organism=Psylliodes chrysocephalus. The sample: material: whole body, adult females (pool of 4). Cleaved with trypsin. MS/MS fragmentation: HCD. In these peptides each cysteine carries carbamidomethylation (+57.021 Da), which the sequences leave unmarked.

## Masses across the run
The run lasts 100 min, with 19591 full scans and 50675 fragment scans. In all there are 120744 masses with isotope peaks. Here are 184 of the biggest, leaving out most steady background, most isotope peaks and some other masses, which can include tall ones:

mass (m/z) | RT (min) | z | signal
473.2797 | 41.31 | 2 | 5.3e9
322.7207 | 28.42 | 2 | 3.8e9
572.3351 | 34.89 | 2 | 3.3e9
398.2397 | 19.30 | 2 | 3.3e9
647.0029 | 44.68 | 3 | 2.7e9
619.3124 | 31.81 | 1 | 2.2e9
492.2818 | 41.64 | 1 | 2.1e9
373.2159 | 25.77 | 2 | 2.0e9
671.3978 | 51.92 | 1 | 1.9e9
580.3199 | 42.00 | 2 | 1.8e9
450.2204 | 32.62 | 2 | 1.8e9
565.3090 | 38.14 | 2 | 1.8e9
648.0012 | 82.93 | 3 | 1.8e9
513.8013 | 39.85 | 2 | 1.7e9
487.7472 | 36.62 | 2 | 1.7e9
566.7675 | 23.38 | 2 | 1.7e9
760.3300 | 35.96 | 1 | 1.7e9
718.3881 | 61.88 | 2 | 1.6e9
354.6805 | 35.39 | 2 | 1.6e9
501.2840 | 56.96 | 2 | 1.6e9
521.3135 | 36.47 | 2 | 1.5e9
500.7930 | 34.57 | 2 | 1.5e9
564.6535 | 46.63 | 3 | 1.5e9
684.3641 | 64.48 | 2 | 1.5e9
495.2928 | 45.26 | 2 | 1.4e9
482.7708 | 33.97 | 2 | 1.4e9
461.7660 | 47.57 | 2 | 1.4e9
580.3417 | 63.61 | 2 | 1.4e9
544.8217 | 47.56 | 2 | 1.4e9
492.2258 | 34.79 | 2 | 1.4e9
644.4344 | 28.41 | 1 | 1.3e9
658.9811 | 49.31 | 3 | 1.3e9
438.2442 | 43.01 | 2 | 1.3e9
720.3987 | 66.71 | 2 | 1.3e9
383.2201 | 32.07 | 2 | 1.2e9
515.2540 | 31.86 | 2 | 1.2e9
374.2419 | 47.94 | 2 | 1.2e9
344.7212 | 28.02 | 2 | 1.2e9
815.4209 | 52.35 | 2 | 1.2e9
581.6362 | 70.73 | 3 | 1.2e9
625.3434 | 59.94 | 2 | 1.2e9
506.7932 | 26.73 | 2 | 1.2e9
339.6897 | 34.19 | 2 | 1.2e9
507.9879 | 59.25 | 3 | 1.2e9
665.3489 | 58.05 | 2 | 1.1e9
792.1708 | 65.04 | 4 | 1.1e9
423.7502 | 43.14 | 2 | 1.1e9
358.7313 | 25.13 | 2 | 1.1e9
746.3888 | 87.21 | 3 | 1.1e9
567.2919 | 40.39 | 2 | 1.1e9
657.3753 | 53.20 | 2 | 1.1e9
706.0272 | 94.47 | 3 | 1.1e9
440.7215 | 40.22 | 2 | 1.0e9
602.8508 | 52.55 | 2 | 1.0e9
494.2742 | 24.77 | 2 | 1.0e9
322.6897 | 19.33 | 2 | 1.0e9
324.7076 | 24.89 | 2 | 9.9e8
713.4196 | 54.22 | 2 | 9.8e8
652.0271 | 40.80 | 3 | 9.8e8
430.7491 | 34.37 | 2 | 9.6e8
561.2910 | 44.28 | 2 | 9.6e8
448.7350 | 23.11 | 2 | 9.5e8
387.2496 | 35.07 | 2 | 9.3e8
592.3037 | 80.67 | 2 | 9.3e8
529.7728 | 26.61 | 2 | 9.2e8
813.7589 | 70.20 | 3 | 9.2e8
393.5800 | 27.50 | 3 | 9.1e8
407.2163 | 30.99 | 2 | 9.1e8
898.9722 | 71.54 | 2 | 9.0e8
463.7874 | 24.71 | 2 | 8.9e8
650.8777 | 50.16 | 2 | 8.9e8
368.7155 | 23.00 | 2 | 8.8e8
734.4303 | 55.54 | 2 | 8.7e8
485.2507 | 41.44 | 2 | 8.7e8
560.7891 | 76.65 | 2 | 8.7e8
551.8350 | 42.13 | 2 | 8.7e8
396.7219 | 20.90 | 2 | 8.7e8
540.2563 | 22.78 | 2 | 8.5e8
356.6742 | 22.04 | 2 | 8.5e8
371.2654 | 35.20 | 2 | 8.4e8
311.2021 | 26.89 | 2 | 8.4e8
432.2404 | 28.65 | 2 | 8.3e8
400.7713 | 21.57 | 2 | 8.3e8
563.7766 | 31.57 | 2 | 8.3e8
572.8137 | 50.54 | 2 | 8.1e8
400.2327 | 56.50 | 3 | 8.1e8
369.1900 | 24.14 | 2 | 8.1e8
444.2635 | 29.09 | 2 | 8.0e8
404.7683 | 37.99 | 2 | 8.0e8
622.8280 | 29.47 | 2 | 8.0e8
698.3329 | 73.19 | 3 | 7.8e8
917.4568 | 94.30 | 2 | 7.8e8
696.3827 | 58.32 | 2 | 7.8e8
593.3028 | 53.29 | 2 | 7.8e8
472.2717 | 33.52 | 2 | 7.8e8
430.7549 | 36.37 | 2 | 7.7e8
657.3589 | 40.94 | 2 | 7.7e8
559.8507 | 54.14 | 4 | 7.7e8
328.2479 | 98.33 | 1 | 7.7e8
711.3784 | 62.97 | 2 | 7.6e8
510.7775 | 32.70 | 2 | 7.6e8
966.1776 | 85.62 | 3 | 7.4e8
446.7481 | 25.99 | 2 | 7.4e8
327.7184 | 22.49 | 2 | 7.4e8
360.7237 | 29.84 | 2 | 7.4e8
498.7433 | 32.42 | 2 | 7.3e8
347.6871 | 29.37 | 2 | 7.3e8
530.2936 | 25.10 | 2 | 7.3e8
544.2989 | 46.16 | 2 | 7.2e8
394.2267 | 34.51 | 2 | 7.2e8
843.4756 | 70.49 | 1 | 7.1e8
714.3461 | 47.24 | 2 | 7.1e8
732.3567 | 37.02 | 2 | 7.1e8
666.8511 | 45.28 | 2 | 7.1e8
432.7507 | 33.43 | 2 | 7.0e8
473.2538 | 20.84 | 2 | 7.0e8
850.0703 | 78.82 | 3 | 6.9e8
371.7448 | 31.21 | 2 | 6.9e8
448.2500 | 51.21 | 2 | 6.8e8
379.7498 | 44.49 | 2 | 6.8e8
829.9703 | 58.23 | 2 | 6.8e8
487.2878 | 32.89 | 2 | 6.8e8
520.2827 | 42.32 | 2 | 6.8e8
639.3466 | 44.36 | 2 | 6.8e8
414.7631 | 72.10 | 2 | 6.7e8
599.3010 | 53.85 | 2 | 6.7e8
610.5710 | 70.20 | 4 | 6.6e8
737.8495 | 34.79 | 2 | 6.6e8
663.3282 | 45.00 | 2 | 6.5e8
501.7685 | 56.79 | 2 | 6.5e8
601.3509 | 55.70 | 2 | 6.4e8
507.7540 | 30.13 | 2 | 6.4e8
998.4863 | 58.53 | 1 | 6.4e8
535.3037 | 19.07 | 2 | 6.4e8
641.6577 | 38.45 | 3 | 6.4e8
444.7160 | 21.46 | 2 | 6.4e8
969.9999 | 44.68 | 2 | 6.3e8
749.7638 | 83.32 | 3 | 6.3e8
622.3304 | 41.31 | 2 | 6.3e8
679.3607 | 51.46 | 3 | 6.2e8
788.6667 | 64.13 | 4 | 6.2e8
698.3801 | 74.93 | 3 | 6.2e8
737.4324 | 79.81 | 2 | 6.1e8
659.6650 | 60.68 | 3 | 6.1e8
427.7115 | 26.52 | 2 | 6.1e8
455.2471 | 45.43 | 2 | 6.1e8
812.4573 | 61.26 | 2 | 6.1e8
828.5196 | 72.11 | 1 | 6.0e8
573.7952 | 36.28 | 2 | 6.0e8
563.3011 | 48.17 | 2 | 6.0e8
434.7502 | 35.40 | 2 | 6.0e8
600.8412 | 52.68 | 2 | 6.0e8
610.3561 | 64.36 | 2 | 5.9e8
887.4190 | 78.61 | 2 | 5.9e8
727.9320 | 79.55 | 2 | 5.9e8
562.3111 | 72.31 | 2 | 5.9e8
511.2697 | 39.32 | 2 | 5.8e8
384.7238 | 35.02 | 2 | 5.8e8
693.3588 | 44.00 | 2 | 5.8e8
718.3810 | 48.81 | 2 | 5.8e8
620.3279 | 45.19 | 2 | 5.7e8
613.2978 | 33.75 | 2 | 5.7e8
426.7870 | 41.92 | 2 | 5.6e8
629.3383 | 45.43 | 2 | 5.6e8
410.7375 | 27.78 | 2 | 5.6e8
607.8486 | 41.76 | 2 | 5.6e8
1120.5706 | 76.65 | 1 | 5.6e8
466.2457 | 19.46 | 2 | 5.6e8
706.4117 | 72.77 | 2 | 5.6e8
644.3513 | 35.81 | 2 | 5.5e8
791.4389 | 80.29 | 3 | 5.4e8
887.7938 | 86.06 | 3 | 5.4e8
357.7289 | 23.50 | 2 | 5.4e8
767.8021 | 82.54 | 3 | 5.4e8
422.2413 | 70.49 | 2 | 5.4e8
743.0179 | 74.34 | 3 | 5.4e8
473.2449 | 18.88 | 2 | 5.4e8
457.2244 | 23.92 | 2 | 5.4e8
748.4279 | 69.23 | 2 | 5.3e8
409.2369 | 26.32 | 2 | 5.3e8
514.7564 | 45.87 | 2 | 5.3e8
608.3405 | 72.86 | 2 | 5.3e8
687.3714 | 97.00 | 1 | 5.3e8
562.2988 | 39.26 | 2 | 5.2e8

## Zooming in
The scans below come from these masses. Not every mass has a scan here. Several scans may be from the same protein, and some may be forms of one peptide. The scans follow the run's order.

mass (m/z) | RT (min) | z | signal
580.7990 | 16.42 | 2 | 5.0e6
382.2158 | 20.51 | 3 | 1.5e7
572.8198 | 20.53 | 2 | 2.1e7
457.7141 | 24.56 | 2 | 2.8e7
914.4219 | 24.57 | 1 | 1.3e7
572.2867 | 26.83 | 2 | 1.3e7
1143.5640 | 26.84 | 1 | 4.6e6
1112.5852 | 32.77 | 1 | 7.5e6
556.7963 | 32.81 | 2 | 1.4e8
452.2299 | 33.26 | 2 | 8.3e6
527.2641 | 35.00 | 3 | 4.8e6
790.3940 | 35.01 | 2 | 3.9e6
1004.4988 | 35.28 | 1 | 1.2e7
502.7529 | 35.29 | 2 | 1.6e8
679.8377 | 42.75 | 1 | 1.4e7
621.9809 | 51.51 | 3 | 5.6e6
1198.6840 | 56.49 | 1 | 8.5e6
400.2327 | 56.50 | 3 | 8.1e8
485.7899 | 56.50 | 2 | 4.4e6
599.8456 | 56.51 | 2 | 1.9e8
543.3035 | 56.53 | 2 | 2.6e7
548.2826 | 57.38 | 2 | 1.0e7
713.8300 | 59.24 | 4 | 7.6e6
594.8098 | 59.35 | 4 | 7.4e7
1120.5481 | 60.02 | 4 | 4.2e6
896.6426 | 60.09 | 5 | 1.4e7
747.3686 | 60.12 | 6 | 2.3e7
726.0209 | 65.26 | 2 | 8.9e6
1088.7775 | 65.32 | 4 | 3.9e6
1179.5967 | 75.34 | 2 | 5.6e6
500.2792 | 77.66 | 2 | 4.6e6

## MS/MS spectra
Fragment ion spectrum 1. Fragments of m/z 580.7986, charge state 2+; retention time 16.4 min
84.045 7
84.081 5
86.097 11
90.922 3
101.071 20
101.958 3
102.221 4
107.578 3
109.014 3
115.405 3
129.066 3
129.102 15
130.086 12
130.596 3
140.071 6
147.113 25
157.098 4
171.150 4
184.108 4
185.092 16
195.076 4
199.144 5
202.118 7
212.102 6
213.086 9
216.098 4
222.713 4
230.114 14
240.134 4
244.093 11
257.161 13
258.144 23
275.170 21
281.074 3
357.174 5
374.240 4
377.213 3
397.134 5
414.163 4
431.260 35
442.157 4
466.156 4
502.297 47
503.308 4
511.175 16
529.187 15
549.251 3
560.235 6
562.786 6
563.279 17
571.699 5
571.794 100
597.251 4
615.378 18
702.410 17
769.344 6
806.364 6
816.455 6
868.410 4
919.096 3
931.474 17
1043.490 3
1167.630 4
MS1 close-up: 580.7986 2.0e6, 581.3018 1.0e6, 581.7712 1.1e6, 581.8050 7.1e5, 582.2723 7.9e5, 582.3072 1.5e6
Annotation:
* 571.794 = precursor-18^2
* 502.297 = y5
* 431.260 = y4
* 147.113 = y1
* 258.144 = y2-17
* 275.170 = y2
* 101.071 = a1
* 615.378 = y6
* 702.410 = y7
* 931.474 = y9
* 129.102 = y1-18
* 529.187 = b5-17
* 230.114 = b2
* 257.161 = y2-18
* 130.086 = y1-17
* 86.097 = imm. L/I
* 213.086 = b2-17
* 202.118 = a2
* 84.045 = imm. Q-17
* 816.455 = y8
* 212.102 = b2-18
* 769.344 = b8-18
* 84.081 = imm. K-17
* 442.157 = b4-17
* 868.410 = b9-18
* 157.098 = int GV
* 374.240 = y3
* 129.066 = int AG
Peptide call: QTDNSLAGVQK
Probability: 99%
Source protein: Alpha-actinin, sarcomeric (PSYICH_LOCUS5733, A0A9P0CRR4)

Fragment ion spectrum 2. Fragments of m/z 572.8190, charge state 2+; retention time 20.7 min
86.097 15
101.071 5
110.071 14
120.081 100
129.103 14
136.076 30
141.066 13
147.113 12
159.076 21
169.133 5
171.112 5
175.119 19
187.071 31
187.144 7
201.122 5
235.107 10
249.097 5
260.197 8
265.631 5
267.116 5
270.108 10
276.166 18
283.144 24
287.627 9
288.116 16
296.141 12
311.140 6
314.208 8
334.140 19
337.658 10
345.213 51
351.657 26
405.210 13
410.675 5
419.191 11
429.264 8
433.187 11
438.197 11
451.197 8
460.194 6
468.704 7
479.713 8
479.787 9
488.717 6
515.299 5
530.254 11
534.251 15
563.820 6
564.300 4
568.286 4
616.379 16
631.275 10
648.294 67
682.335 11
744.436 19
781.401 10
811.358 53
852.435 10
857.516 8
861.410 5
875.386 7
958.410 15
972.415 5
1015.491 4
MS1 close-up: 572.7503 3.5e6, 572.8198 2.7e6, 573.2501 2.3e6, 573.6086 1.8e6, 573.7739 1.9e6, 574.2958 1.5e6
Annotation:
* 187.071 = b2
* 159.076 = a2
* 744.436 = y6
* 616.379 = y5
* 288.116 = b3
* 86.097 = imm. L/I
* 129.103 = y1-18
* 147.113 = y1
* 270.108 = b3-18
* 479.787 = y8^2
* 857.516 = y7
* 429.264 = y7^2
* 563.820 = precursor-18^2
* 101.071 = imm. Q
* 515.299 = y9^2
* 564.300 = precursor-17^2
Peptide call: DATLQAELRK
Probability: 99%
Source protein: Alpha-actinin, sarcomeric (PSYICH_LOCUS5733, A0A9P0CRR4)
Likely interfering peptide: ADFYNEETR (2+, m/z 572.75): y1 175.119, y2 276.166, b3 334.140, y3 405.210, y4 534.251, y5 648.294, y6 811.358

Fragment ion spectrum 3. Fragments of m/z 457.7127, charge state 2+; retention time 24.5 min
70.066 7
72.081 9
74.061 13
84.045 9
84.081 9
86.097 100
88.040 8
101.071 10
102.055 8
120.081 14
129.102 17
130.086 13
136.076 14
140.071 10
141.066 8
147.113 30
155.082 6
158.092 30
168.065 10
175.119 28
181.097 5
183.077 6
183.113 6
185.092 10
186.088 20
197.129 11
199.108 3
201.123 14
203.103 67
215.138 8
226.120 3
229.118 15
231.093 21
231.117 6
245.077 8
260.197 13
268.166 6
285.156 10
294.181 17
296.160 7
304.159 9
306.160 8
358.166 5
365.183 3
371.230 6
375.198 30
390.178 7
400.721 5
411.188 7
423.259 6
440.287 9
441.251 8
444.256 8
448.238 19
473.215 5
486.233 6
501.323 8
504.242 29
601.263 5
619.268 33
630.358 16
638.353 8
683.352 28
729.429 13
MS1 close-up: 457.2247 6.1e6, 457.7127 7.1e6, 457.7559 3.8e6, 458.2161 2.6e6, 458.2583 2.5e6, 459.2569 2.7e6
Annotation:
* 86.097 = imm. L/I
* 619.268 = y5
* 158.092 = y1-17
* 375.198 = y3
* 504.242 = y4
* 175.119 = y1
* 101.071 = imm. Q
* 304.159 = y2
* 84.045 = a1
* 88.040 = imm. D
* 102.055 = imm. E
* 296.160 = b3
* 411.188 = b4
* 183.077 = b2
* 155.082 = a2
* 268.166 = a3
* 486.233 = y4-18
* 601.263 = y5-18
Peptide call: [Gln->pyro-Glu]-QALDEAER
Probability: 99%
Source protein: Alpha-actinin, sarcomeric (PSYICH_LOCUS5733, A0A9P0CRR4)

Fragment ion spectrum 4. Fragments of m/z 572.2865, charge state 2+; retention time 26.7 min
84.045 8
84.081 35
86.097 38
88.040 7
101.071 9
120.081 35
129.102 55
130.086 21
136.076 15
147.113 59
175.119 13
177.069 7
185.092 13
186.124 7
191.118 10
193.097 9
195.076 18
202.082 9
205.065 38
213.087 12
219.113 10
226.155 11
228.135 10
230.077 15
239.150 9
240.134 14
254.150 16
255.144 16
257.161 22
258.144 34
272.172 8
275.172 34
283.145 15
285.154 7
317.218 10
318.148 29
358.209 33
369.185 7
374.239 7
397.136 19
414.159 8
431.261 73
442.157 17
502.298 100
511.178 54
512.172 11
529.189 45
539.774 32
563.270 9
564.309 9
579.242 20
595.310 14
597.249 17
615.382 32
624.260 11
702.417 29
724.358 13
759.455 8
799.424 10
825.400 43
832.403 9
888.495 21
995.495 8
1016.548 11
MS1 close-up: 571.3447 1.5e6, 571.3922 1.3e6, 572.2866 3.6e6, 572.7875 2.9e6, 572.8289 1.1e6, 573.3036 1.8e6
Relative to scan 1, this peptide measures about 17.02 Da lighter. The peaks in common include scan 1's y1, y2, y3, y4, y5, y6 and y7. Moved by the same mass: scan 1's b2 to 213.087.
Annotation:
* 502.298 = y5
* 431.261 = y4
* 147.113 = y1
* 129.102 = y1-18
* 511.178 = b5-18
* 529.189 = b5
* 86.097 = imm. L/I
* 84.081 = imm. K-17
* 275.172 = y2
* 258.144 = y2-17
* 615.382 = y6
* 702.417 = y7
* 257.161 = y2-18
* 130.086 = y1-17
* 195.076 = b2-18
* 442.157 = b4
* 230.077 = int DN
* 185.092 = a2
* 213.087 = b2
* 624.260 = b6-18
* 799.424 = y8-17
* 228.135 = int VQ
* 202.082 = int NS
* 101.071 = imm. Q
* 84.045 = a1
* 414.159 = a4
* 374.239 = y3
* 285.154 = int GVQ
* 88.040 = imm. D
Peptide call: [Gln->pyro-Glu]-QTDNSLAGVQK
Probability: 99%
Source protein: Alpha-actinin, sarcomeric (PSYICH_LOCUS5733, A0A9P0CRR4)
Likely interfering peptide: M[Oxidation]GLTEYDAVK (2+, m/z 571.77): b2 205.065, y3 317.218, b3 318.148, y5 595.310, y7 825.400

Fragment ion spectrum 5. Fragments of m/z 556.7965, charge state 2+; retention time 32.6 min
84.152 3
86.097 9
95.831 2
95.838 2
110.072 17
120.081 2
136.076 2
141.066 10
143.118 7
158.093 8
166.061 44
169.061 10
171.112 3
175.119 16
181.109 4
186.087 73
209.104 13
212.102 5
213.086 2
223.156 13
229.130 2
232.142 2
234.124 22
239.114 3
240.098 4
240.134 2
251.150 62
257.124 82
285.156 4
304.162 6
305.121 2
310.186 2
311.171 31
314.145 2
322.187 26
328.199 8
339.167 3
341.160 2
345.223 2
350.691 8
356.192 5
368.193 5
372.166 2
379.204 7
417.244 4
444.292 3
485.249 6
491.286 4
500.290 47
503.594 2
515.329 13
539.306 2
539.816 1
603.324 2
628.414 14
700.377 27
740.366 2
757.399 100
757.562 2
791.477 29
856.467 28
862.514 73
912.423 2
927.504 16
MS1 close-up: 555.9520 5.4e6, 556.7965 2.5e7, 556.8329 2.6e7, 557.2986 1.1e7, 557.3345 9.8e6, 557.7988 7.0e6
Annotation:
* 757.399 = y6
* 257.124 = b3
* 186.087 = b2
* 856.467 = y7
* 700.377 = y5
* 927.504 = y8
* 175.119 = y1
* 169.061 = b2-17
* 86.097 = imm. L/I
* 328.199 = a4
* 158.093 = a2
* 350.691 = y5^2
* 379.204 = y6^2
* 143.118 = int AV-28
* 304.162 = y2
* 356.192 = b4
* 417.244 = y3
* 285.156 = int NAV
* 240.098 = b3-17
* 239.114 = b3-18
* 339.167 = b4-17
* 171.112 = int AV
* 341.160 = int GPW
* 603.324 = y4
* 740.366 = y6-17
* 229.130 = a3
Peptide call: ANAVGPWIER
Probability: 99%
Source protein: Alpha-actinin, sarcomeric (PSYICH_LOCUS5733, A0A9P0CRR4)
Likely interfering peptide: IHAYIAVLGR (2+, m/z 556.83): y2 232.142, b2 251.150, b3 322.187, y3 345.223, y4 444.292, b4 485.249, y5 515.329, y6 628.414, y7 791.477, y8 862.514

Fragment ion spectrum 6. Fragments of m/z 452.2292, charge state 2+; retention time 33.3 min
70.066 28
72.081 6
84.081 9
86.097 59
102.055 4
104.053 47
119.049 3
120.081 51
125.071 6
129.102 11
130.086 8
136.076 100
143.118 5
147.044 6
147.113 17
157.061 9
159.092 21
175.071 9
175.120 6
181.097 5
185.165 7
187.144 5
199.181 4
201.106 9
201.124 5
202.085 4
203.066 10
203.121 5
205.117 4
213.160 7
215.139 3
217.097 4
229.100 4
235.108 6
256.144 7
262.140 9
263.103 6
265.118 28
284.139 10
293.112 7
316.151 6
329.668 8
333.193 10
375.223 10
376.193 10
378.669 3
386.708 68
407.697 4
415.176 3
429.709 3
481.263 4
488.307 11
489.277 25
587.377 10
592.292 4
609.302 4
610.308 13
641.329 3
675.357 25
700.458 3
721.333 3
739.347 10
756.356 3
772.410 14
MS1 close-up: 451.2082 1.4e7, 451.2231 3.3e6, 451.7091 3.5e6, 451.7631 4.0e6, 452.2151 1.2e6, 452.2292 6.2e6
Annotation:
* 386.708 = y6^2
* 86.097 = imm. L/I
* 104.053 = imm. M
* 70.066 = imm. P
* 489.277 = y4
* 675.357 = y5
* 159.092 = imm. W
* 772.410 = y6
* 284.139 = int PW
* 376.193 = y3
* 201.106 = a2
* 329.668 = y5-17^2
* 256.144 = int PW-28
* 175.120 = y1
* 229.100 = b2
* 415.176 = b3
Peptide call: MPWLNSR
Probability: 95%
Source protein: Alpha-actinin, sarcomeric (PSYICH_LOCUS5733, A0A9P0CRR4)

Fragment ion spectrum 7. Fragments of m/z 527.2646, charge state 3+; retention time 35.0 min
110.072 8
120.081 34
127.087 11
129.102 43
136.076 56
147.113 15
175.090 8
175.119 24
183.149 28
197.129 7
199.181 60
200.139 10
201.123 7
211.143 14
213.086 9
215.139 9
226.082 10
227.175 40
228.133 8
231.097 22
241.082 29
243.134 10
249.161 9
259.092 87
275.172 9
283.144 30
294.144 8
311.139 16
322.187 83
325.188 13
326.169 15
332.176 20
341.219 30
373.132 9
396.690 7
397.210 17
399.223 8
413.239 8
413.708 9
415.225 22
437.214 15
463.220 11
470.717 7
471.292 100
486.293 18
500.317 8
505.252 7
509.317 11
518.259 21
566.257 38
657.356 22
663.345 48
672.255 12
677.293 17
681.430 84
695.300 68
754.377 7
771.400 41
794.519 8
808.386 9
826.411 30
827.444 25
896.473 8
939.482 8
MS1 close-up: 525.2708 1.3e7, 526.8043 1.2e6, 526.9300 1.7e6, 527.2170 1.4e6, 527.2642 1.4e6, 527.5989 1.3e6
Annotation:
* 322.187 = y2
* 695.300 = y5
* 771.400 = b8
* 566.257 = y4
* 120.081 = b3-18^2
* 175.119 = y1
* 657.356 = b7
* 677.293 = y5-18
* 437.214 = y3
* 200.139 = b2
* 808.386 = y6
* 754.377 = b8-17
Peptide call: KAGTGIENIEEDFR selected as M+1
Probability: 99%
Source protein: Alpha-actinin, sarcomeric (PSYICH_LOCUS5733, A0A9P0CRR4)

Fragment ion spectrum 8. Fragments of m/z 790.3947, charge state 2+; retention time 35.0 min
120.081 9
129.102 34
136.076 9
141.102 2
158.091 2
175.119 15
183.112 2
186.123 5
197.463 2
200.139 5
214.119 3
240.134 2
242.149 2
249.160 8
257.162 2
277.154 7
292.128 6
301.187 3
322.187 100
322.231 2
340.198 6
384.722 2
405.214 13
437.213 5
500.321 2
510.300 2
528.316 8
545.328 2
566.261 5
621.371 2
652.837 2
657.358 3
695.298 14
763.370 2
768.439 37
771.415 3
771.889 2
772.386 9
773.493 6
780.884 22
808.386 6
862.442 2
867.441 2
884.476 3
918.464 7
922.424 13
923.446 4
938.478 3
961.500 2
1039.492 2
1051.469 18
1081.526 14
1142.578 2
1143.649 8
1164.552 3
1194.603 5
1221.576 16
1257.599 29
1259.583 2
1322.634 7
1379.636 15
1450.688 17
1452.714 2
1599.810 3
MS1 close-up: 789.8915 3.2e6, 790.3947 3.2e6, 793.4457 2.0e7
Annotation:
* 322.187 = y2
* 1257.599 = b12
* 780.884 = precursor-18^2
* 1051.469 = y8
* 1450.688 = y13
* 1221.576 = y10
* 175.119 = y1
* 1379.636 = y12
* 695.298 = y5
* 922.424 = y7
* 120.081 = imm. F
* 528.316 = b6
* 1322.634 = y11
* 808.386 = y6
* 340.198 = b4-18
* 200.139 = b2
* 437.213 = y3
* 566.261 = y4
* 1164.552 = y9
* 657.358 = b7
* 884.476 = b9
* 500.321 = a6
* 867.441 = b9-17
* 257.162 = b3
* 240.134 = b3-17
* 510.300 = b6-18
* 183.112 = b2-17
* 1142.578 = b11
* 158.091 = y1-17
Peptide call: KAGTGIENIEEDFR selected as M+1
Probability: 99%
Source protein: Alpha-actinin, sarcomeric (PSYICH_LOCUS5733, A0A9P0CRR4)

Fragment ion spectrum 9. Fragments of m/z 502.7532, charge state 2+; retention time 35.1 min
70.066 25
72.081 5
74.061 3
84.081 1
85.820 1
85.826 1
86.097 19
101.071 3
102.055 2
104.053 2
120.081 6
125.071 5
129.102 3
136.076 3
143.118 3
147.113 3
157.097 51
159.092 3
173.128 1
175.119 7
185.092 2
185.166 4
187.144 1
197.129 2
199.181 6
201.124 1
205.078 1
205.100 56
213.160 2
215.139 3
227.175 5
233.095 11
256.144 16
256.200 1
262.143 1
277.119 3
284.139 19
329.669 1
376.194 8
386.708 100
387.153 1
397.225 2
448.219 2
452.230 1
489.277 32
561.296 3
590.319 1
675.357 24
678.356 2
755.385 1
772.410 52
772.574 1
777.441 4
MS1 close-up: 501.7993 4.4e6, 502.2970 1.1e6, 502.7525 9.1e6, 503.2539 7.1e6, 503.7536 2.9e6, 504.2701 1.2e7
Compared with scan 6, the neutral mass is about 101.05 Da heavier. Shared peaks include scan 6's y1, y3, y4, y5, y6 and y6^2.
Annotation:
* 386.708 = y6^2
* 205.100 = a2
* 772.410 = y6
* 489.277 = y4
* 70.066 = imm. P
* 675.357 = y5
* 284.139 = int PW
* 86.097 = imm. L/I
* 256.144 = int PW-28
* 233.095 = b2
* 376.194 = y3
* 175.119 = y1
* 159.092 = imm. W
* 74.061 = a1
* 397.225 = int PWL
* 104.053 = imm. M
* 452.230 = y7^2
* 755.385 = y6-17
* 329.669 = y5-17^2
Peptide call: TMPWLNSR
Probability: 99%
Source protein: Alpha-actinin, sarcomeric (PSYICH_LOCUS5733, A0A9P0CRR4)

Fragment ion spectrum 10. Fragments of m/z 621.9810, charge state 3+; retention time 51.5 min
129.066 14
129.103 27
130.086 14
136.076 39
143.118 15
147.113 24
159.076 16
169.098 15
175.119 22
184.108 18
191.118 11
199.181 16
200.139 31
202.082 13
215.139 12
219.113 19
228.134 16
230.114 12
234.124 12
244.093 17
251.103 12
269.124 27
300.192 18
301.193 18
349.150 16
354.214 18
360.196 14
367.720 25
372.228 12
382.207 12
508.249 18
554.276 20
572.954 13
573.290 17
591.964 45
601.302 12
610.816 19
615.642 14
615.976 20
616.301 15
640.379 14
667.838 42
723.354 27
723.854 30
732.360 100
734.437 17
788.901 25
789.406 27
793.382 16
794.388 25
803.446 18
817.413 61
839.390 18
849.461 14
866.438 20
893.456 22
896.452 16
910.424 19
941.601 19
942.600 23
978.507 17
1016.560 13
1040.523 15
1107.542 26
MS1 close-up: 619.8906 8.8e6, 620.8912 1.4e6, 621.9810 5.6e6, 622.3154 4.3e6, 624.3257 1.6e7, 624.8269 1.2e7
Annotation:
* 732.360 = y12^2
* 817.413 = y14^2
* 667.838 = y11^2
* 200.139 = int NI-28
* 723.854 = y12-17^2
* 789.406 = y13^2 isotope
* 723.354 = y12-18^2
* 129.103 = y1-18
* 269.124 = b4-18
* 1107.542 = y9
* 367.720 = y6^2
* 788.901 = y13^2
* 147.113 = y1
* 615.976 = precursor-17^3
* 554.276 = y9^2
* 610.816 = y10^2
* 300.192 = y3-17
* 978.507 = y8
* 734.437 = y6
* 244.093 = int EN
* 228.134 = int NI
* 896.452 = y16^2
* 159.076 = int GT
* 129.066 = b2
* 615.642 = precursor-18^3
* 849.461 = y7
* 130.086 = y1-17
* 382.207 = b5-18
* 230.114 = b3
Peptide call: AGTGIENIEEDFRNGLK selected as M+1
Probability: 99%
Source protein: Alpha-actinin, sarcomeric (PSYICH_LOCUS5733, A0A9P0CRR4)

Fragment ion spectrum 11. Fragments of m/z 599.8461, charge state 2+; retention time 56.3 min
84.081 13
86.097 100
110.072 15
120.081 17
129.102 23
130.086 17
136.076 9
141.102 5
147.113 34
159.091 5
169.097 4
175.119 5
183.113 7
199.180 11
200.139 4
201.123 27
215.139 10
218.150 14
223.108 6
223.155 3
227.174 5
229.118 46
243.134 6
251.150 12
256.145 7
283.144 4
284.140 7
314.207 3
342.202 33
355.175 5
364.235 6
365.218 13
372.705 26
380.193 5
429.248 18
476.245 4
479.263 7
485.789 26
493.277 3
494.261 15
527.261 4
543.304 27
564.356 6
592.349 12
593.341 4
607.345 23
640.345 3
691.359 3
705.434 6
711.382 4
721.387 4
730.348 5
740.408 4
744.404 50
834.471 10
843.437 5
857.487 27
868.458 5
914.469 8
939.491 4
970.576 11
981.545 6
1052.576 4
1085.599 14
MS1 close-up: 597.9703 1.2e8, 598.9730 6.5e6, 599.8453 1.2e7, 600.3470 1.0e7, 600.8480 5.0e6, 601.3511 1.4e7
Annotation:
* 86.097 = imm. L/I
* 744.404 = y6
* 229.118 = b2
* 147.113 = y1
* 342.202 = b3
* 857.487 = y7
* 201.123 = a2
* 543.304 = y9^2
* 485.789 = y8^2
* 372.705 = y6^2
* 607.345 = y5
* 129.102 = y1-18
* 429.248 = y7^2
* 130.086 = y1-17
* 120.081 = imm. F
* 110.072 = imm. H
* 494.261 = y4
* 218.150 = y2
* 1085.599 = y9
* 84.081 = imm. K-17
* 365.218 = y3
* 251.150 = int LH
* 592.349 = b5
* 199.180 = int IL-28
* 970.576 = y8
* 215.139 = int LE-28
* 834.471 = b7
* 479.263 = int DILH
* 705.434 = b6
* 364.235 = int ILH
* 981.545 = b8
* 243.134 = int LE
* 227.174 = int IL
* 380.193 = int HLE
* 200.139 = y2-18
* 527.261 = int HLEF
* 1052.576 = b9
* 314.207 = a3
* 493.277 = int LHLE
* 223.155 = int LH-28
Peptide call: IDILHLEFAK
Probability: 99%
Source protein: Alpha-actinin, sarcomeric (PSYICH_LOCUS5733, A0A9P0CRR4)

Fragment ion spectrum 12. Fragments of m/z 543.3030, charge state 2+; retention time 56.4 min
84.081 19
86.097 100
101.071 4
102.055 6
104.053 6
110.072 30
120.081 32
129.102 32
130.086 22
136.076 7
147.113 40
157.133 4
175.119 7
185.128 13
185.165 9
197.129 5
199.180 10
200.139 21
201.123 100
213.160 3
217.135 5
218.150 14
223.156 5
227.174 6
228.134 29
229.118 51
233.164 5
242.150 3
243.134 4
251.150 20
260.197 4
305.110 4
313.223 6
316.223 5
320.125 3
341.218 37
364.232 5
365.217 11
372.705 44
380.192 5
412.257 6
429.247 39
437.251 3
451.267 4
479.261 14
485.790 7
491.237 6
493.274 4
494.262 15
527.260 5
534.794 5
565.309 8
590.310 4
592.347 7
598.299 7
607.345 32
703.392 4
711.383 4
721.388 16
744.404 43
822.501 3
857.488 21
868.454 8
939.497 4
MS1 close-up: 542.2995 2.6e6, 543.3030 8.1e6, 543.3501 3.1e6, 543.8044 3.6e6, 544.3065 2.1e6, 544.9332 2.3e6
Relative to scan 11, this peptide measures about 113.09 Da lighter. The two peak together, so the shorter may have broken off the longer in the ion source. The peaks in common include that scan's y3, y4, y5, y6, y6^2, y7, y7^2 and y8^2. Moved by the same mass: that scan's b3 to 229.118 (b2 here), b5 to 479.261 (b4 here), b6 to 592.347 (b5 here), b7 to 721.388 (b6 here), b8 to 868.454 (b7 here).
Annotation:
* 86.097 = imm. L/I
* 201.123 = a2
* 229.118 = b2
* 372.705 = y6^2
* 744.404 = y6
* 147.113 = y1
* 429.247 = y7^2
* 129.102 = y1-18
* 607.345 = y5
* 120.081 = imm. F
* 110.072 = imm. H
* 130.086 = y1-17
* 857.488 = y7
* 200.139 = y2-18
* 251.150 = int LH
* 84.081 = imm. K-17
* 721.388 = b6
* 494.262 = y4
* 479.261 = b4
* 218.150 = y2
* 365.217 = y3
* 199.180 = int IL-28
* 868.454 = b7
* 485.790 = y8^2
* 592.347 = b5
* 102.055 = imm. E
* 227.174 = int IL
* 223.156 = int LH-28
* 534.794 = precursor-17^2
* 527.260 = int HLEF
* 364.232 = int ILH
* 380.192 = int HLE
* 451.267 = a4
* 493.274 = int LHLE
* 243.134 = int LE
* 939.497 = b8
Peptide call: DILHLEFAK
Probability: 99%
Source protein: Alpha-actinin, sarcomeric (PSYICH_LOCUS5733, A0A9P0CRR4)

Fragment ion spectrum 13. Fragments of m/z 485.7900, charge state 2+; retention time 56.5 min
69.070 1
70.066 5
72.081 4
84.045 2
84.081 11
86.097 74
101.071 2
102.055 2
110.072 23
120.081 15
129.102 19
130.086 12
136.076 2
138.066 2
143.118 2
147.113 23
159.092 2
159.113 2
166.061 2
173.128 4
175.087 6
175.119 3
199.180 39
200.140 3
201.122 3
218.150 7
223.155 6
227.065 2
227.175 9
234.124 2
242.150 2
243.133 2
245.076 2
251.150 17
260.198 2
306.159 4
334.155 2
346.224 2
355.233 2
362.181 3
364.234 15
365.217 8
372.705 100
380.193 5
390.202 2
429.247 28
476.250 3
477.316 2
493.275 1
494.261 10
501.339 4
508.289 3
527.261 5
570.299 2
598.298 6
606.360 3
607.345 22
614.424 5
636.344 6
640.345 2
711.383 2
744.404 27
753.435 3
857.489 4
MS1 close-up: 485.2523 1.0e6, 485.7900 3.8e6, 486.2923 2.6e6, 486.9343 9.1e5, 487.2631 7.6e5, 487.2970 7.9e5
Against scan 12, this peptide measures about 115.03 Da lighter. The two peak together, so the shorter may have broken off the longer in the ion source. Recurring here: scan 12's y2, y3, y4, y5, y6, y6^2, y7 and y7^2. Moved by the same mass: scan 12's b4 to 364.234 (b3 here), b5 to 477.316 (b4 here), b6 to 606.360 (b5 here), b7 to 753.435 (b6 here).
Annotation:
* 372.705 = y6^2
* 86.097 = imm. L/I
* 199.180 = a2
* 429.247 = y7^2
* 744.404 = y6
* 110.072 = imm. H
* 147.113 = y1
* 607.345 = y5
* 129.102 = y1-18
* 251.150 = int LH
* 364.234 = b3
* 120.081 = imm. F
* 130.086 = y1-17
* 84.081 = imm. K-17
* 494.261 = y4
* 227.175 = b2
* 365.217 = y3
* 218.150 = y2
* 223.155 = int LH-28
* 380.193 = int HLE
* 527.261 = int HLEF
* 857.489 = y7
* 606.360 = b5
* 362.181 = int HLE-18
* 201.122 = y2-17
* 200.140 = y2-18
* 753.435 = b6
* 476.250 = y4-18
* 243.133 = int LE
* 346.224 = b3-18
* 102.055 = imm. E
* 390.202 = int LEF
* 477.316 = b4
* 84.045 = imm. E-18
* 493.275 = int LHLE
Peptide call: ILHLEFAK
Probability: 99%
Source protein: Alpha-actinin, sarcomeric (PSYICH_LOCUS5733, A0A9P0CRR4)

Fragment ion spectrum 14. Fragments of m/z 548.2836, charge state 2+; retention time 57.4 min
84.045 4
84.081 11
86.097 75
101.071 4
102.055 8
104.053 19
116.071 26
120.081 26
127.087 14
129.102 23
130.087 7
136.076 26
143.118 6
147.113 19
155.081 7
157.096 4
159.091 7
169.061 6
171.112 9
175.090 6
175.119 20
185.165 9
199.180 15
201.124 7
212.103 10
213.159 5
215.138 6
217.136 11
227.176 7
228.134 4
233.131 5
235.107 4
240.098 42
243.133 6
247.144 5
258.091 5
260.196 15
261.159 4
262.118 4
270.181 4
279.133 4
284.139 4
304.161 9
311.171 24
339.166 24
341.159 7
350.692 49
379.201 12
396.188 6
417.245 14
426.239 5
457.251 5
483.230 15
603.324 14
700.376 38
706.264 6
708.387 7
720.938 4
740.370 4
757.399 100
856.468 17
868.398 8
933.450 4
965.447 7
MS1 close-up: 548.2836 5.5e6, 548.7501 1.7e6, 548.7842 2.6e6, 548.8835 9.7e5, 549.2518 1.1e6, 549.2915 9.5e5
Relative to scan 5, the neutral mass is about 17.03 Da lighter. The peaks in common include scan 5's y2, y3, y4, y5, y5^2, y6, y6^2 and y7. Moved by the same mass: scan 5's b2 to 169.061, b3 to 240.098, b4 to 339.166.
Annotation:
* 757.399 = y6
* 86.097 = imm. L/I
* 350.692 = y5^2
* 240.098 = b3
* 700.376 = y5
* 339.166 = b4
* 311.171 = a4
* 129.102 = int VG-28
* 175.119 = y1
* 856.468 = y7
* 417.245 = y3
* 603.324 = y4
* 127.087 = int GP-28
* 379.201 = y6^2
* 212.103 = a3
* 304.161 = y2
* 171.112 = int AV
* 102.055 = imm. E
* 159.091 = imm. W
* 155.081 = int GP
* 341.159 = int GPW
* 215.138 = int IE-28
* 243.133 = int IE
* 169.061 = b2
* 396.188 = b5
* 143.118 = int AV-28
* 84.045 = imm. E-18
* 228.134 = int AVG
* 740.370 = y6-17
* 284.139 = int PW
* 157.096 = int VG
Peptide call: AN[Ammonia-loss]AVGPWIER
Probability: 70%
Could also be: anything else (prob. 30%)
Source protein: Alpha-actinin, sarcomeric (PSYICH_LOCUS5733, A0A9P0CRR4), if the peptide is right

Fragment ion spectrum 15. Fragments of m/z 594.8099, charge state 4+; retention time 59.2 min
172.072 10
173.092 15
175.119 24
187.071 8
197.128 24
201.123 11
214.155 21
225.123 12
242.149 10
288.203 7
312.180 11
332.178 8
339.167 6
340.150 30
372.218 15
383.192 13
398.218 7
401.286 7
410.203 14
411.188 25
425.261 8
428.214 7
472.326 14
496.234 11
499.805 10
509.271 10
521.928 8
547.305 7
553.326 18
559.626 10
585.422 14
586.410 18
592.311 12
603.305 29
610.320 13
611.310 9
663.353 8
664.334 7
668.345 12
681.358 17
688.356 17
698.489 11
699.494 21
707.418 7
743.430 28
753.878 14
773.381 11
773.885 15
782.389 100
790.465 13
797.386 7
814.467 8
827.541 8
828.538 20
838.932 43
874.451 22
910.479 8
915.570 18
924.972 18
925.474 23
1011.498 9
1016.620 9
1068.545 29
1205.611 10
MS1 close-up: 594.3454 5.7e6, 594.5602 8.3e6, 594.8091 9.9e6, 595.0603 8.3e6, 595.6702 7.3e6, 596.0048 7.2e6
Annotation:
* 782.389 = y14^2
* 838.932 = y15^2
* 340.150 = b3-17
* 603.305 = y10^2
* 1068.545 = y9
* 411.188 = b4-17
* 175.119 = y1
* 925.474 = y17^2 isotope
* 874.451 = y16^2
* 214.155 = a2
* 924.972 = y17^2
* 553.326 = y4
* 688.356 = y12^2
* 681.358 = b7-18
* 173.092 = int TA
* 773.885 = y14-17^2
* 410.203 = b4-18
* 753.878 = y13^2
* 610.320 = b6-18
* 668.345 = y5
* 225.123 = b2-17
* 312.180 = y2
* 773.381 = y14-18^2
* 201.123 = int VT
* 242.149 = b2
* 1205.611 = y10
* 509.271 = b5-18
* 559.626 = y15^3
* 611.310 = b6-17
* 425.261 = y3
* 910.479 = y7
* 187.071 = int DA
* 521.928 = y14^3
* 428.214 = b4
* 797.386 = y6
* 339.167 = b3-18
Peptide call: QLDAVTAIGMGLHGTLEDQLHR selected as M+1
Probability: 99%
Source protein: Alpha-actinin, sarcomeric (PSYICH_LOCUS5733, A0A9P0CRR4)

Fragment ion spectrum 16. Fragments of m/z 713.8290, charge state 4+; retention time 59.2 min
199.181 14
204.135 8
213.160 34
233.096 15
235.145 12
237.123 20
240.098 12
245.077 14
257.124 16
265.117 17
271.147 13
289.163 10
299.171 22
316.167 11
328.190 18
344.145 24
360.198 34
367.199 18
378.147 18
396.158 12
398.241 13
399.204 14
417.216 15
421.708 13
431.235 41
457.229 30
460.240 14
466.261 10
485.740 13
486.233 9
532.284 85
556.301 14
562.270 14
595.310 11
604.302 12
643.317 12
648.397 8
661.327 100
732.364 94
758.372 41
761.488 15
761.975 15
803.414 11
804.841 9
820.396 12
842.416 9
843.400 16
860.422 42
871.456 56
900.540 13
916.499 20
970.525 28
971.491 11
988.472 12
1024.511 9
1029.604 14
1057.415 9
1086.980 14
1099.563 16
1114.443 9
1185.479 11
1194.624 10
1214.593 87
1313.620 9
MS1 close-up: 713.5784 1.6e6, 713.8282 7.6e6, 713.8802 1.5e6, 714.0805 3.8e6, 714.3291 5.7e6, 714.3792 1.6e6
Annotation:
* 661.327 = y6
* 732.364 = y7
* 532.284 = y5
* 860.422 = y8
* 431.235 = y4
* 360.198 = y3
* 237.123 = int TY-28
* 378.147 = int MTY-18
* 265.117 = int TY
* 843.400 = y8-17
* 257.124 = int QQ
* 417.216 = b4
* 233.096 = int MT
* 562.270 = b5-18
* 399.204 = b4-18
* 1086.980 = y19^2
* 421.708 = y8-18^2
* 485.740 = y9-18^2
* 988.472 = y9
* 643.317 = y6-18
* 396.158 = int MTY
* 316.167 = b3
* 289.163 = y2
* 842.416 = y8-18
* 486.233 = y9-17^2
Peptide call: AIMTYVSCYYHAFQGAQQAETAANR selected as M+1
Probability: 90%
Source protein: Alpha-actinin, sarcomeric (PSYICH_LOCUS5733, A0A9P0CRR4)

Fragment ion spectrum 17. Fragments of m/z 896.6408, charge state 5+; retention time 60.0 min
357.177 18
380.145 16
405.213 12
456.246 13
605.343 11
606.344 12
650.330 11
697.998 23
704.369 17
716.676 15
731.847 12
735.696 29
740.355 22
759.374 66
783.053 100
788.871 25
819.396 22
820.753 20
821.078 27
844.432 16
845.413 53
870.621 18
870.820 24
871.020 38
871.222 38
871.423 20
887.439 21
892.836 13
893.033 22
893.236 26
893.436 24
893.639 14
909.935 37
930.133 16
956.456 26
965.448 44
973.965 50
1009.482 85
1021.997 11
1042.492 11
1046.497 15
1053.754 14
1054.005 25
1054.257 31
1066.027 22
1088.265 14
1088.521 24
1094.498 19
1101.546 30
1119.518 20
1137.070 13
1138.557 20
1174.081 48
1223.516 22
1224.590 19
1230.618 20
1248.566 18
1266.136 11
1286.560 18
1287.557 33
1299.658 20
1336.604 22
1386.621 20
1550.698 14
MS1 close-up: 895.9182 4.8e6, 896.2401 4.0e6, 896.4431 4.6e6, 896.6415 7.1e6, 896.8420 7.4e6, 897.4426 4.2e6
Annotation:
* 783.053 = b21^3
* 1009.482 = y18^2
* 759.374 = b20^3
* 845.413 = y15^2
* 973.965 = y17^2
* 1174.081 = b21^2
* 965.448 = y17-17^2
* 871.020 = y39^5 2nd isotope
* 871.222 = y39^5 3rd isotope
* 909.935 = y16^2
* 1101.546 = y20^2
* 735.696 = b19^3
* 893.236 = precursor-17^5 2nd isotope
* 956.456 = y9
* 788.871 = y14^2
* 893.436 = precursor-17^5 3rd isotope
* 870.820 = y39^5 isotope
* 697.998 = b18^3
* 1066.027 = y19^2
* 819.396 = y8
* 893.033 = precursor-17^5 isotope
* 1138.557 = b20^2
* 1230.618 = b22^2
* 820.753 = b22^3
* 1119.518 = y10
* 357.177 = int VEQ
* 870.621 = y39^5
* 1248.566 = y11
* 704.369 = y7
* 930.133 = b25^3
* 844.432 = b23^3
* 1046.497 = b18^2
* 1137.070 = y21^2
* 892.836 = precursor-17^5
* 731.847 = y13^2
* 1266.136 = b23^2
Peptide call: KHEAFESDLAAHQDRVEQIAAIAQELNTLEYHDSASVNAR selected as M+2
Probability: 90%
Source protein: Alpha-actinin, sarcomeric (PSYICH_LOCUS5733, A0A9P0CRR4)

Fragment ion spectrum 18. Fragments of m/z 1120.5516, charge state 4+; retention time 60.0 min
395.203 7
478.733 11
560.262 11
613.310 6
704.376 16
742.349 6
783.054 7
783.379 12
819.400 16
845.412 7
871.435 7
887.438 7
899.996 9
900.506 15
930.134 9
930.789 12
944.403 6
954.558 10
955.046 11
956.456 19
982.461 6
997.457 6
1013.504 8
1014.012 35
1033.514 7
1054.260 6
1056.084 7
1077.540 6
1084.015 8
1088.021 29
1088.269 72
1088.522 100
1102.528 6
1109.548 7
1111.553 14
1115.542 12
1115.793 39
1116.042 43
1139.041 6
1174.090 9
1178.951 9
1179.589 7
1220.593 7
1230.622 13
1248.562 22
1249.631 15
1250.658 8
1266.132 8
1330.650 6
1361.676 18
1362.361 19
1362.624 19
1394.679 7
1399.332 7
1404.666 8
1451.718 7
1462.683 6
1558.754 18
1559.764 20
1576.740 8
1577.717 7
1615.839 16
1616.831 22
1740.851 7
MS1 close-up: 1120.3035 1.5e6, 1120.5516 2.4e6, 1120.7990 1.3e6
Annotation:
* 1088.522 = y39^4 2nd isotope
* 1088.269 = y39^4 isotope
* 1116.042 = precursor-17^4 isotope
* 1115.793 = precursor-17^4
* 1088.021 = y39^4
* 1248.562 = y11
* 956.456 = y9
* 1361.676 = y37^3
* 1558.754 = b28^2
* 819.400 = y8
* 704.376 = y7
* 1230.622 = b22^2
* 1115.542 = precursor-18^4
* 478.733 = y9^2
* 560.262 = y10^2
* 930.134 = b25^3
* 1174.090 = b21^2
* 1576.740 = y14
* 1404.666 = y38^3
* 1266.132 = b23^2
* 845.412 = y15^2
* 395.203 = b3
* 783.054 = b21^3
* 1394.679 = b25^2
* 742.349 = b6
* 1462.683 = y13
* 613.310 = b5
* 982.461 = b17^2
* 944.403 = b8
Peptide call: KHEAFESDLAAHQDRVEQIAAIAQELNTLEYHDSASVNAR selected as M+2
Probability: 85%
Could also be: anything else (prob. 15%)
Source protein: Alpha-actinin, sarcomeric (PSYICH_LOCUS5733, A0A9P0CRR4)

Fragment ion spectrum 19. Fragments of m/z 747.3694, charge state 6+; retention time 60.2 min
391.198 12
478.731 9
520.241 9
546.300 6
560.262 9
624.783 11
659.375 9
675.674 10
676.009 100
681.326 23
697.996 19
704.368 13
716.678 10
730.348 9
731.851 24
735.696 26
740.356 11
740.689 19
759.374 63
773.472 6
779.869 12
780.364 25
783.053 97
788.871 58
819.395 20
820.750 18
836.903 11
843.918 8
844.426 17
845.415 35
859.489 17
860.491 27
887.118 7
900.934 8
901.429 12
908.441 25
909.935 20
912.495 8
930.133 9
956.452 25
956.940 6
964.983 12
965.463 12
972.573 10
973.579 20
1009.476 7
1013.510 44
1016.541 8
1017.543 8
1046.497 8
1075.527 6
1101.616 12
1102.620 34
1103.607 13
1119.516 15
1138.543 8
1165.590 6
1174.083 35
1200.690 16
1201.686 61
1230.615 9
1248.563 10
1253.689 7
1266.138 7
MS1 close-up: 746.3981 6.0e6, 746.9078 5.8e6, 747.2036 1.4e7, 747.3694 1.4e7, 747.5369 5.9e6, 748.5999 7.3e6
Annotation:
* 783.053 = b21^3
* 759.374 = b20^3
* 788.871 = y14^2
* 845.415 = y15^2
* 1174.083 = b21^2
* 735.696 = b19^3
* 780.364 = y14-17^2
* 956.452 = y9
* 731.851 = y13^2
* 681.326 = y12^2
* 909.935 = y16^2
* 819.395 = y8
* 697.996 = b18^3
* 820.750 = b22^3
* 844.426 = b23^3
* 1119.516 = y10
* 704.368 = y7
* 901.429 = y16-17^2
* 779.869 = y14-18^2
* 624.783 = y11^2
* 836.903 = y15-17^2
* 1248.563 = y11
* 560.262 = y10^2
* 930.133 = b25^3
* 520.241 = b9-18^2
* 478.731 = y9^2
* 1230.615 = b22^2
* 1046.497 = b18^2
* 900.934 = y16-18^2
* 1266.138 = b23^2
* 1009.476 = y18^2
* 887.118 = b24^3
* 546.300 = y5
Peptide call: KHEAFESDLAAHQDRVEQIAAIAQELNTLEYHDSASVNAR selected as M+2
Probability: 90%
Source protein: Alpha-actinin, sarcomeric (PSYICH_LOCUS5733, A0A9P0CRR4)

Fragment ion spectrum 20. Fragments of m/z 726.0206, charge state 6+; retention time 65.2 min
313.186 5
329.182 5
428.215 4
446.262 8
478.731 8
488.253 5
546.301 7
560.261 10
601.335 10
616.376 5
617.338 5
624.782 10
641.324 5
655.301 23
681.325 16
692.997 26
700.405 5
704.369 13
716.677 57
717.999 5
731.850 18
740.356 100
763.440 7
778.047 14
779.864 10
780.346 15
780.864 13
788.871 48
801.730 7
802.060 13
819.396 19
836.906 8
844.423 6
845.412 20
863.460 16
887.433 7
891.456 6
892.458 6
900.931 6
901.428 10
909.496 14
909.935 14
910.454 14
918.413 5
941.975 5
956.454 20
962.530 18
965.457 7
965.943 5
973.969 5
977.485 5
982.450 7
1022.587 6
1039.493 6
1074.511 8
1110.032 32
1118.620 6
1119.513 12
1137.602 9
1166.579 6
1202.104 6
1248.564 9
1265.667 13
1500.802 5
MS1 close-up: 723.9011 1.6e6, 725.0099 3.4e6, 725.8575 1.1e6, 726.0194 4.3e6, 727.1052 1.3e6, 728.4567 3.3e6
Annotation:
* 740.356 = b20^3
* 716.677 = b19^3
* 788.871 = y14^2
* 1110.032 = b20^2
* 692.997 = b18^3
* 655.301 = b17^3
* 845.412 = y15^2
* 956.454 = y9
* 819.396 = y8
* 731.850 = y13^2
* 681.325 = y12^2
* 909.935 = y16^2
* 778.047 = b21^3
* 704.369 = y7
* 802.060 = b22^3 isotope
* 1119.513 = y10
* 779.864 = y14-18^2
* 901.428 = y16-17^2
* 560.261 = y10^2
* 624.782 = y11^2
* 1248.564 = y11
* 1074.511 = b19^2
* 478.731 = y9^2
* 836.906 = y15-17^2
* 982.450 = b17^2
* 801.730 = b22^3
* 965.457 = y17-17^2
* 887.433 = b24^3
* 546.301 = y5
* 900.931 = y16-18^2
* 1166.579 = b21^2
* 1202.104 = b22^2
* 844.423 = b23^3
* 313.186 = int QIA
* 617.338 = y6
* 973.969 = y17^2
* 329.182 = int LNT
* 918.413 = b16^2
Peptide call: HEAFESDLAAHQDRVEQIAAIAQELNTLEYHDSASVNAR selected as M+2
Probability: 98%
Source protein: Alpha-actinin, sarcomeric (PSYICH_LOCUS5733, A0A9P0CRR4)

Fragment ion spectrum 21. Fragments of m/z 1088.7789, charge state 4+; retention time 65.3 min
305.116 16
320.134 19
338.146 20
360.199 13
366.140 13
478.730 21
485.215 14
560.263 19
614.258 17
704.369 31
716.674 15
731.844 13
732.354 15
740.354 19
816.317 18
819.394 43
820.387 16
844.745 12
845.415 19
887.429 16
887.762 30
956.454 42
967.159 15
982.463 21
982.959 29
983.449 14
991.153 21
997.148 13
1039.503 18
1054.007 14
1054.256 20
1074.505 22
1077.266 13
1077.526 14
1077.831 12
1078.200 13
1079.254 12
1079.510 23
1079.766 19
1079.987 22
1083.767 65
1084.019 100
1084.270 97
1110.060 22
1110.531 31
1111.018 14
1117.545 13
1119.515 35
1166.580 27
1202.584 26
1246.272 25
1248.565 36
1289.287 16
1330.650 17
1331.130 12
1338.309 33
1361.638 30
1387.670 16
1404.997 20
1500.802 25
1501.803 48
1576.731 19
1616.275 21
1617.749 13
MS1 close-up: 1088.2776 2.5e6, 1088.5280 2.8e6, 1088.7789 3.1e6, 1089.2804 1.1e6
Annotation:
* 1084.019 = precursor-17^4 isotope
* 1084.270 = precursor-17^4 2nd isotope
* 1083.767 = precursor-17^4
* 819.394 = y8
* 956.454 = y9
* 1248.565 = y11
* 1119.515 = y10
* 704.369 = y7
* 887.762 = b24^3 isotope
* 1361.638 = y12
* 1166.580 = b21^2
* 1074.505 = b19^2
* 478.730 = y9^2
* 338.146 = b3
* 320.134 = b3-18
* 740.354 = b20^3
* 845.415 = y15^2
* 560.263 = y10^2
* 1576.731 = y14
* 816.317 = b7
* 614.258 = b5
* 1330.650 = b24^2
* 887.429 = b24^3
* 716.674 = b19^3
* 485.215 = b4
* 1077.526 = b29^3
* 731.844 = y13^2
* 360.199 = y3
Peptide call: HEAFESDLAAHQDRVEQIAAIAQELNTLEYHDSASVNAR selected as M+3
Probability: 70%
Could also be: HEAFESDLAAHQDRVEQIAAIAQ[Deamidated]ELNTLEYHDSASVNAR selected as M+2 (prob. 10%); anything else (prob. 20%)
Source protein: Alpha-actinin, sarcomeric (PSYICH_LOCUS5733, A0A9P0CRR4), if the peptide is right

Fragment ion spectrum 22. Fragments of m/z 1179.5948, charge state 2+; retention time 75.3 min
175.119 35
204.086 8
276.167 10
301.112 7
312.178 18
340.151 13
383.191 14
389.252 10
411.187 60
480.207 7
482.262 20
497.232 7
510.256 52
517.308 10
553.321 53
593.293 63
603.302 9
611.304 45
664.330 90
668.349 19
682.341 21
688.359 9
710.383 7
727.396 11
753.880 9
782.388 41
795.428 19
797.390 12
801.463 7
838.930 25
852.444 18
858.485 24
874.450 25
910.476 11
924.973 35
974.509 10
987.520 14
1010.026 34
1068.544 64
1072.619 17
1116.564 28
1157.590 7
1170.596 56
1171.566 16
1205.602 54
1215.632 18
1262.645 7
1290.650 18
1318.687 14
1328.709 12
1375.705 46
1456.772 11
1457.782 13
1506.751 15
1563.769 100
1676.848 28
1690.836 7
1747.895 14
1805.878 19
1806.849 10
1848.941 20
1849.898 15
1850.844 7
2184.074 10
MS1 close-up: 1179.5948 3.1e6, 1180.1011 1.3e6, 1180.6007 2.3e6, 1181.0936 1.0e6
Annotation:
* 1563.769 = y14
* 664.330 = b7-18
* 1068.544 = y9
* 593.293 = b6-18
* 411.187 = b4
* 1170.596 = precursor-18^2
* 1205.602 = y10
* 553.321 = y4
* 510.256 = b5
* 1375.705 = y12
* 611.304 = b6
* 782.388 = y14^2
* 175.119 = y1
* 924.973 = y17^2
* 1010.026 = y19^2
* 1676.848 = y15
* 838.930 = y15^2
* 874.450 = y16^2
* 682.341 = b7
* 482.262 = a5
* 1848.941 = y17
* 668.349 = y5
* 1805.878 = b18
* 795.428 = b8
* 852.444 = b9
* 312.178 = y2
* 1290.650 = b13
* 1506.751 = y13
* 1747.895 = y16
* 383.191 = a4
* 1318.687 = y11
* 340.151 = b3
* 797.390 = y6
* 910.476 = y7
* 974.509 = y18^2
* 2184.074 = b21
* 753.880 = y13^2
* 688.359 = y12^2
* 1690.836 = b17
Peptide call: [Gln->pyro-Glu]-QLDAVTAIGMGLHGTLEDQLHR
Probability: 99%
Source protein: Alpha-actinin, sarcomeric (PSYICH_LOCUS5733, A0A9P0CRR4)

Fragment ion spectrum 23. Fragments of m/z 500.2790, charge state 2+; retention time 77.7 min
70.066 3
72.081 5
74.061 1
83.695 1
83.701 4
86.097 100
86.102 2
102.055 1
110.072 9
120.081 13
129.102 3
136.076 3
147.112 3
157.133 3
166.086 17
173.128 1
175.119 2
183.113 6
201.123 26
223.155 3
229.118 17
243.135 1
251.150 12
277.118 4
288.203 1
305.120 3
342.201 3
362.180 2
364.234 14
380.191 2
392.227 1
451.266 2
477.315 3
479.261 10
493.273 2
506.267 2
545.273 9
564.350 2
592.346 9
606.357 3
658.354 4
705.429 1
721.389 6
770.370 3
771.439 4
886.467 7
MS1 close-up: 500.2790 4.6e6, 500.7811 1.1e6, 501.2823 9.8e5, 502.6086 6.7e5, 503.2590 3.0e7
Against scan 11, this peptide measures about 199.13 Da lighter. Recurring here: scan 11's b2, b3, b5 and b6. Moved by the same mass: that scan's y3 to 166.086 (y1 here), y6 to 545.273 (y4 here), y7 to 658.354 (y5 here), y8 to 771.439 (y6 here), y9 to 886.467 (y7 here).
Annotation:
* 86.097 = imm. L/I
* 201.123 = a2
* 229.118 = b2
* 166.086 = y1
* 364.234 = int ILH
* 120.081 = imm. F
* 251.150 = int LH
* 479.261 = int DILH
* 110.072 = imm. H
* 592.346 = b5
* 545.273 = y4
* 886.467 = y7
* 771.439 = y6
* 658.354 = y5
* 277.118 = y2-18
* 223.155 = int LH-28
* 477.315 = int ILHL
* 342.201 = b3
* 380.191 = int HLE
* 564.350 = a5
* 362.180 = int HLE-18
* 493.273 = int LHLE
* 102.055 = imm. E
* 705.429 = b6
* 243.135 = int LE
Peptide call: IDILHLEF
Probability: 99%
Source protein: Alpha-actinin, sarcomeric (PSYICH_LOCUS5733, A0A9P0CRR4)

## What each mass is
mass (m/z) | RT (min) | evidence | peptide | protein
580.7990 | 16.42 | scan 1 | QTDNSLAGVQK | Alpha-actinin, sarcomeric (A0A9P0CRR4)
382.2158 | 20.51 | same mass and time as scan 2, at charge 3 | DATLQAELRK | Alpha-actinin, sarcomeric (A0A9P0CRR4)
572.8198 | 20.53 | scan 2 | DATLQAELRK | Alpha-actinin, sarcomeric (A0A9P0CRR4)
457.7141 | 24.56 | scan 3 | [Gln->pyro-Glu]-QALDEAER | Alpha-actinin, sarcomeric (A0A9P0CRR4)
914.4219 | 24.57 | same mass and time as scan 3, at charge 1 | [Gln->pyro-Glu]-QALDEAER | Alpha-actinin, sarcomeric (A0A9P0CRR4)
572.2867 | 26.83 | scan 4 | [Gln->pyro-Glu]-QTDNSLAGVQK | Alpha-actinin, sarcomeric (A0A9P0CRR4)
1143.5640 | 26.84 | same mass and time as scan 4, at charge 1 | [Gln->pyro-Glu]-QTDNSLAGVQK | Alpha-actinin, sarcomeric (A0A9P0CRR4)
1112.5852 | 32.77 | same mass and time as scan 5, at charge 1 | ANAVGPWIER | Alpha-actinin, sarcomeric (A0A9P0CRR4)
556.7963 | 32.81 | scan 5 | ANAVGPWIER | Alpha-actinin, sarcomeric (A0A9P0CRR4)
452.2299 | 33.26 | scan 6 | MPWLNSR | Alpha-actinin, sarcomeric (A0A9P0CRR4)
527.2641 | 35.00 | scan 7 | KAGTGIENIEEDFR selected as M+1 | Alpha-actinin, sarcomeric (A0A9P0CRR4)
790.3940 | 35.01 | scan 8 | KAGTGIENIEEDFR selected as M+1 | Alpha-actinin, sarcomeric (A0A9P0CRR4)
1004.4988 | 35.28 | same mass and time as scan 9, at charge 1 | TMPWLNSR | Alpha-actinin, sarcomeric (A0A9P0CRR4)
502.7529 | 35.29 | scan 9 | TMPWLNSR | Alpha-actinin, sarcomeric (A0A9P0CRR4)
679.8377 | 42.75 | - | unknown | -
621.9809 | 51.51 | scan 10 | AGTGIENIEEDFRNGLK selected as M+1 | Alpha-actinin, sarcomeric (A0A9P0CRR4)
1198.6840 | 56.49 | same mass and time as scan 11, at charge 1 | IDILHLEFAK | Alpha-actinin, sarcomeric (A0A9P0CRR4)
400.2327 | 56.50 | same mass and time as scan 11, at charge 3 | IDILHLEFAK | Alpha-actinin, sarcomeric (A0A9P0CRR4)
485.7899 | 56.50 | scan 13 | ILHLEFAK | Alpha-actinin, sarcomeric (A0A9P0CRR4)
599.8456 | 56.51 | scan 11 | IDILHLEFAK | Alpha-actinin, sarcomeric (A0A9P0CRR4)
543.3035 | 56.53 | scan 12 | DILHLEFAK | Alpha-actinin, sarcomeric (A0A9P0CRR4)
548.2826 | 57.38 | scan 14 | AN[Ammonia-loss]AVGPWIER (uncertain) | Alpha-actinin, sarcomeric (A0A9P0CRR4), if the peptide is right
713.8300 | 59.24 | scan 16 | AIMTYVSCYYHAFQGAQQAETAANR selected as M+1 | Alpha-actinin, sarcomeric (A0A9P0CRR4)
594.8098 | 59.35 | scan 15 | QLDAVTAIGMGLHGTLEDQLHR selected as M+1 | Alpha-actinin, sarcomeric (A0A9P0CRR4)
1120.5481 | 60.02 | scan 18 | KHEAFESDLAAHQDRVEQIAAIAQELNTLEYHDSASVNAR selected as M+2 | Alpha-actinin, sarcomeric (A0A9P0CRR4)
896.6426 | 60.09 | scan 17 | KHEAFESDLAAHQDRVEQIAAIAQELNTLEYHDSASVNAR selected as M+2 | Alpha-actinin, sarcomeric (A0A9P0CRR4)
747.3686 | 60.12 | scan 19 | KHEAFESDLAAHQDRVEQIAAIAQELNTLEYHDSASVNAR selected as M+2 | Alpha-actinin, sarcomeric (A0A9P0CRR4)
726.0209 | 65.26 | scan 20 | HEAFESDLAAHQDRVEQIAAIAQELNTLEYHDSASVNAR selected as M+2 | Alpha-actinin, sarcomeric (A0A9P0CRR4)
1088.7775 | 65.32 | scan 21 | HEAFESDLAAHQDRVEQIAAIAQELNTLEYHDSASVNAR selected as M+3 (uncertain) | Alpha-actinin, sarcomeric (A0A9P0CRR4), if the peptide is right
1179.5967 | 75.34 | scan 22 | [Gln->pyro-Glu]-QLDAVTAIGMGLHGTLEDQLHR | Alpha-actinin, sarcomeric (A0A9P0CRR4)
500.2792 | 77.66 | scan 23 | IDILHLEF | Alpha-actinin, sarcomeric (A0A9P0CRR4)

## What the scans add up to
- Scans 1, 2, 3, 4, 5, 6, 7, 8, 9, 10, 11, 12, 13, 15, 16, 17, 18, 19, 20, 22 and 23: 16 peptides of Alpha-actinin, sarcomeric (PSYICH_LOCUS5733, A0A9P0CRR4). These scans cover residues 53-70, 230-254, 286-304, 429-468, 488-495, 500-509, 662-671 and 686-717 of its 939 residues. Scans 14 and 21 may belong here too.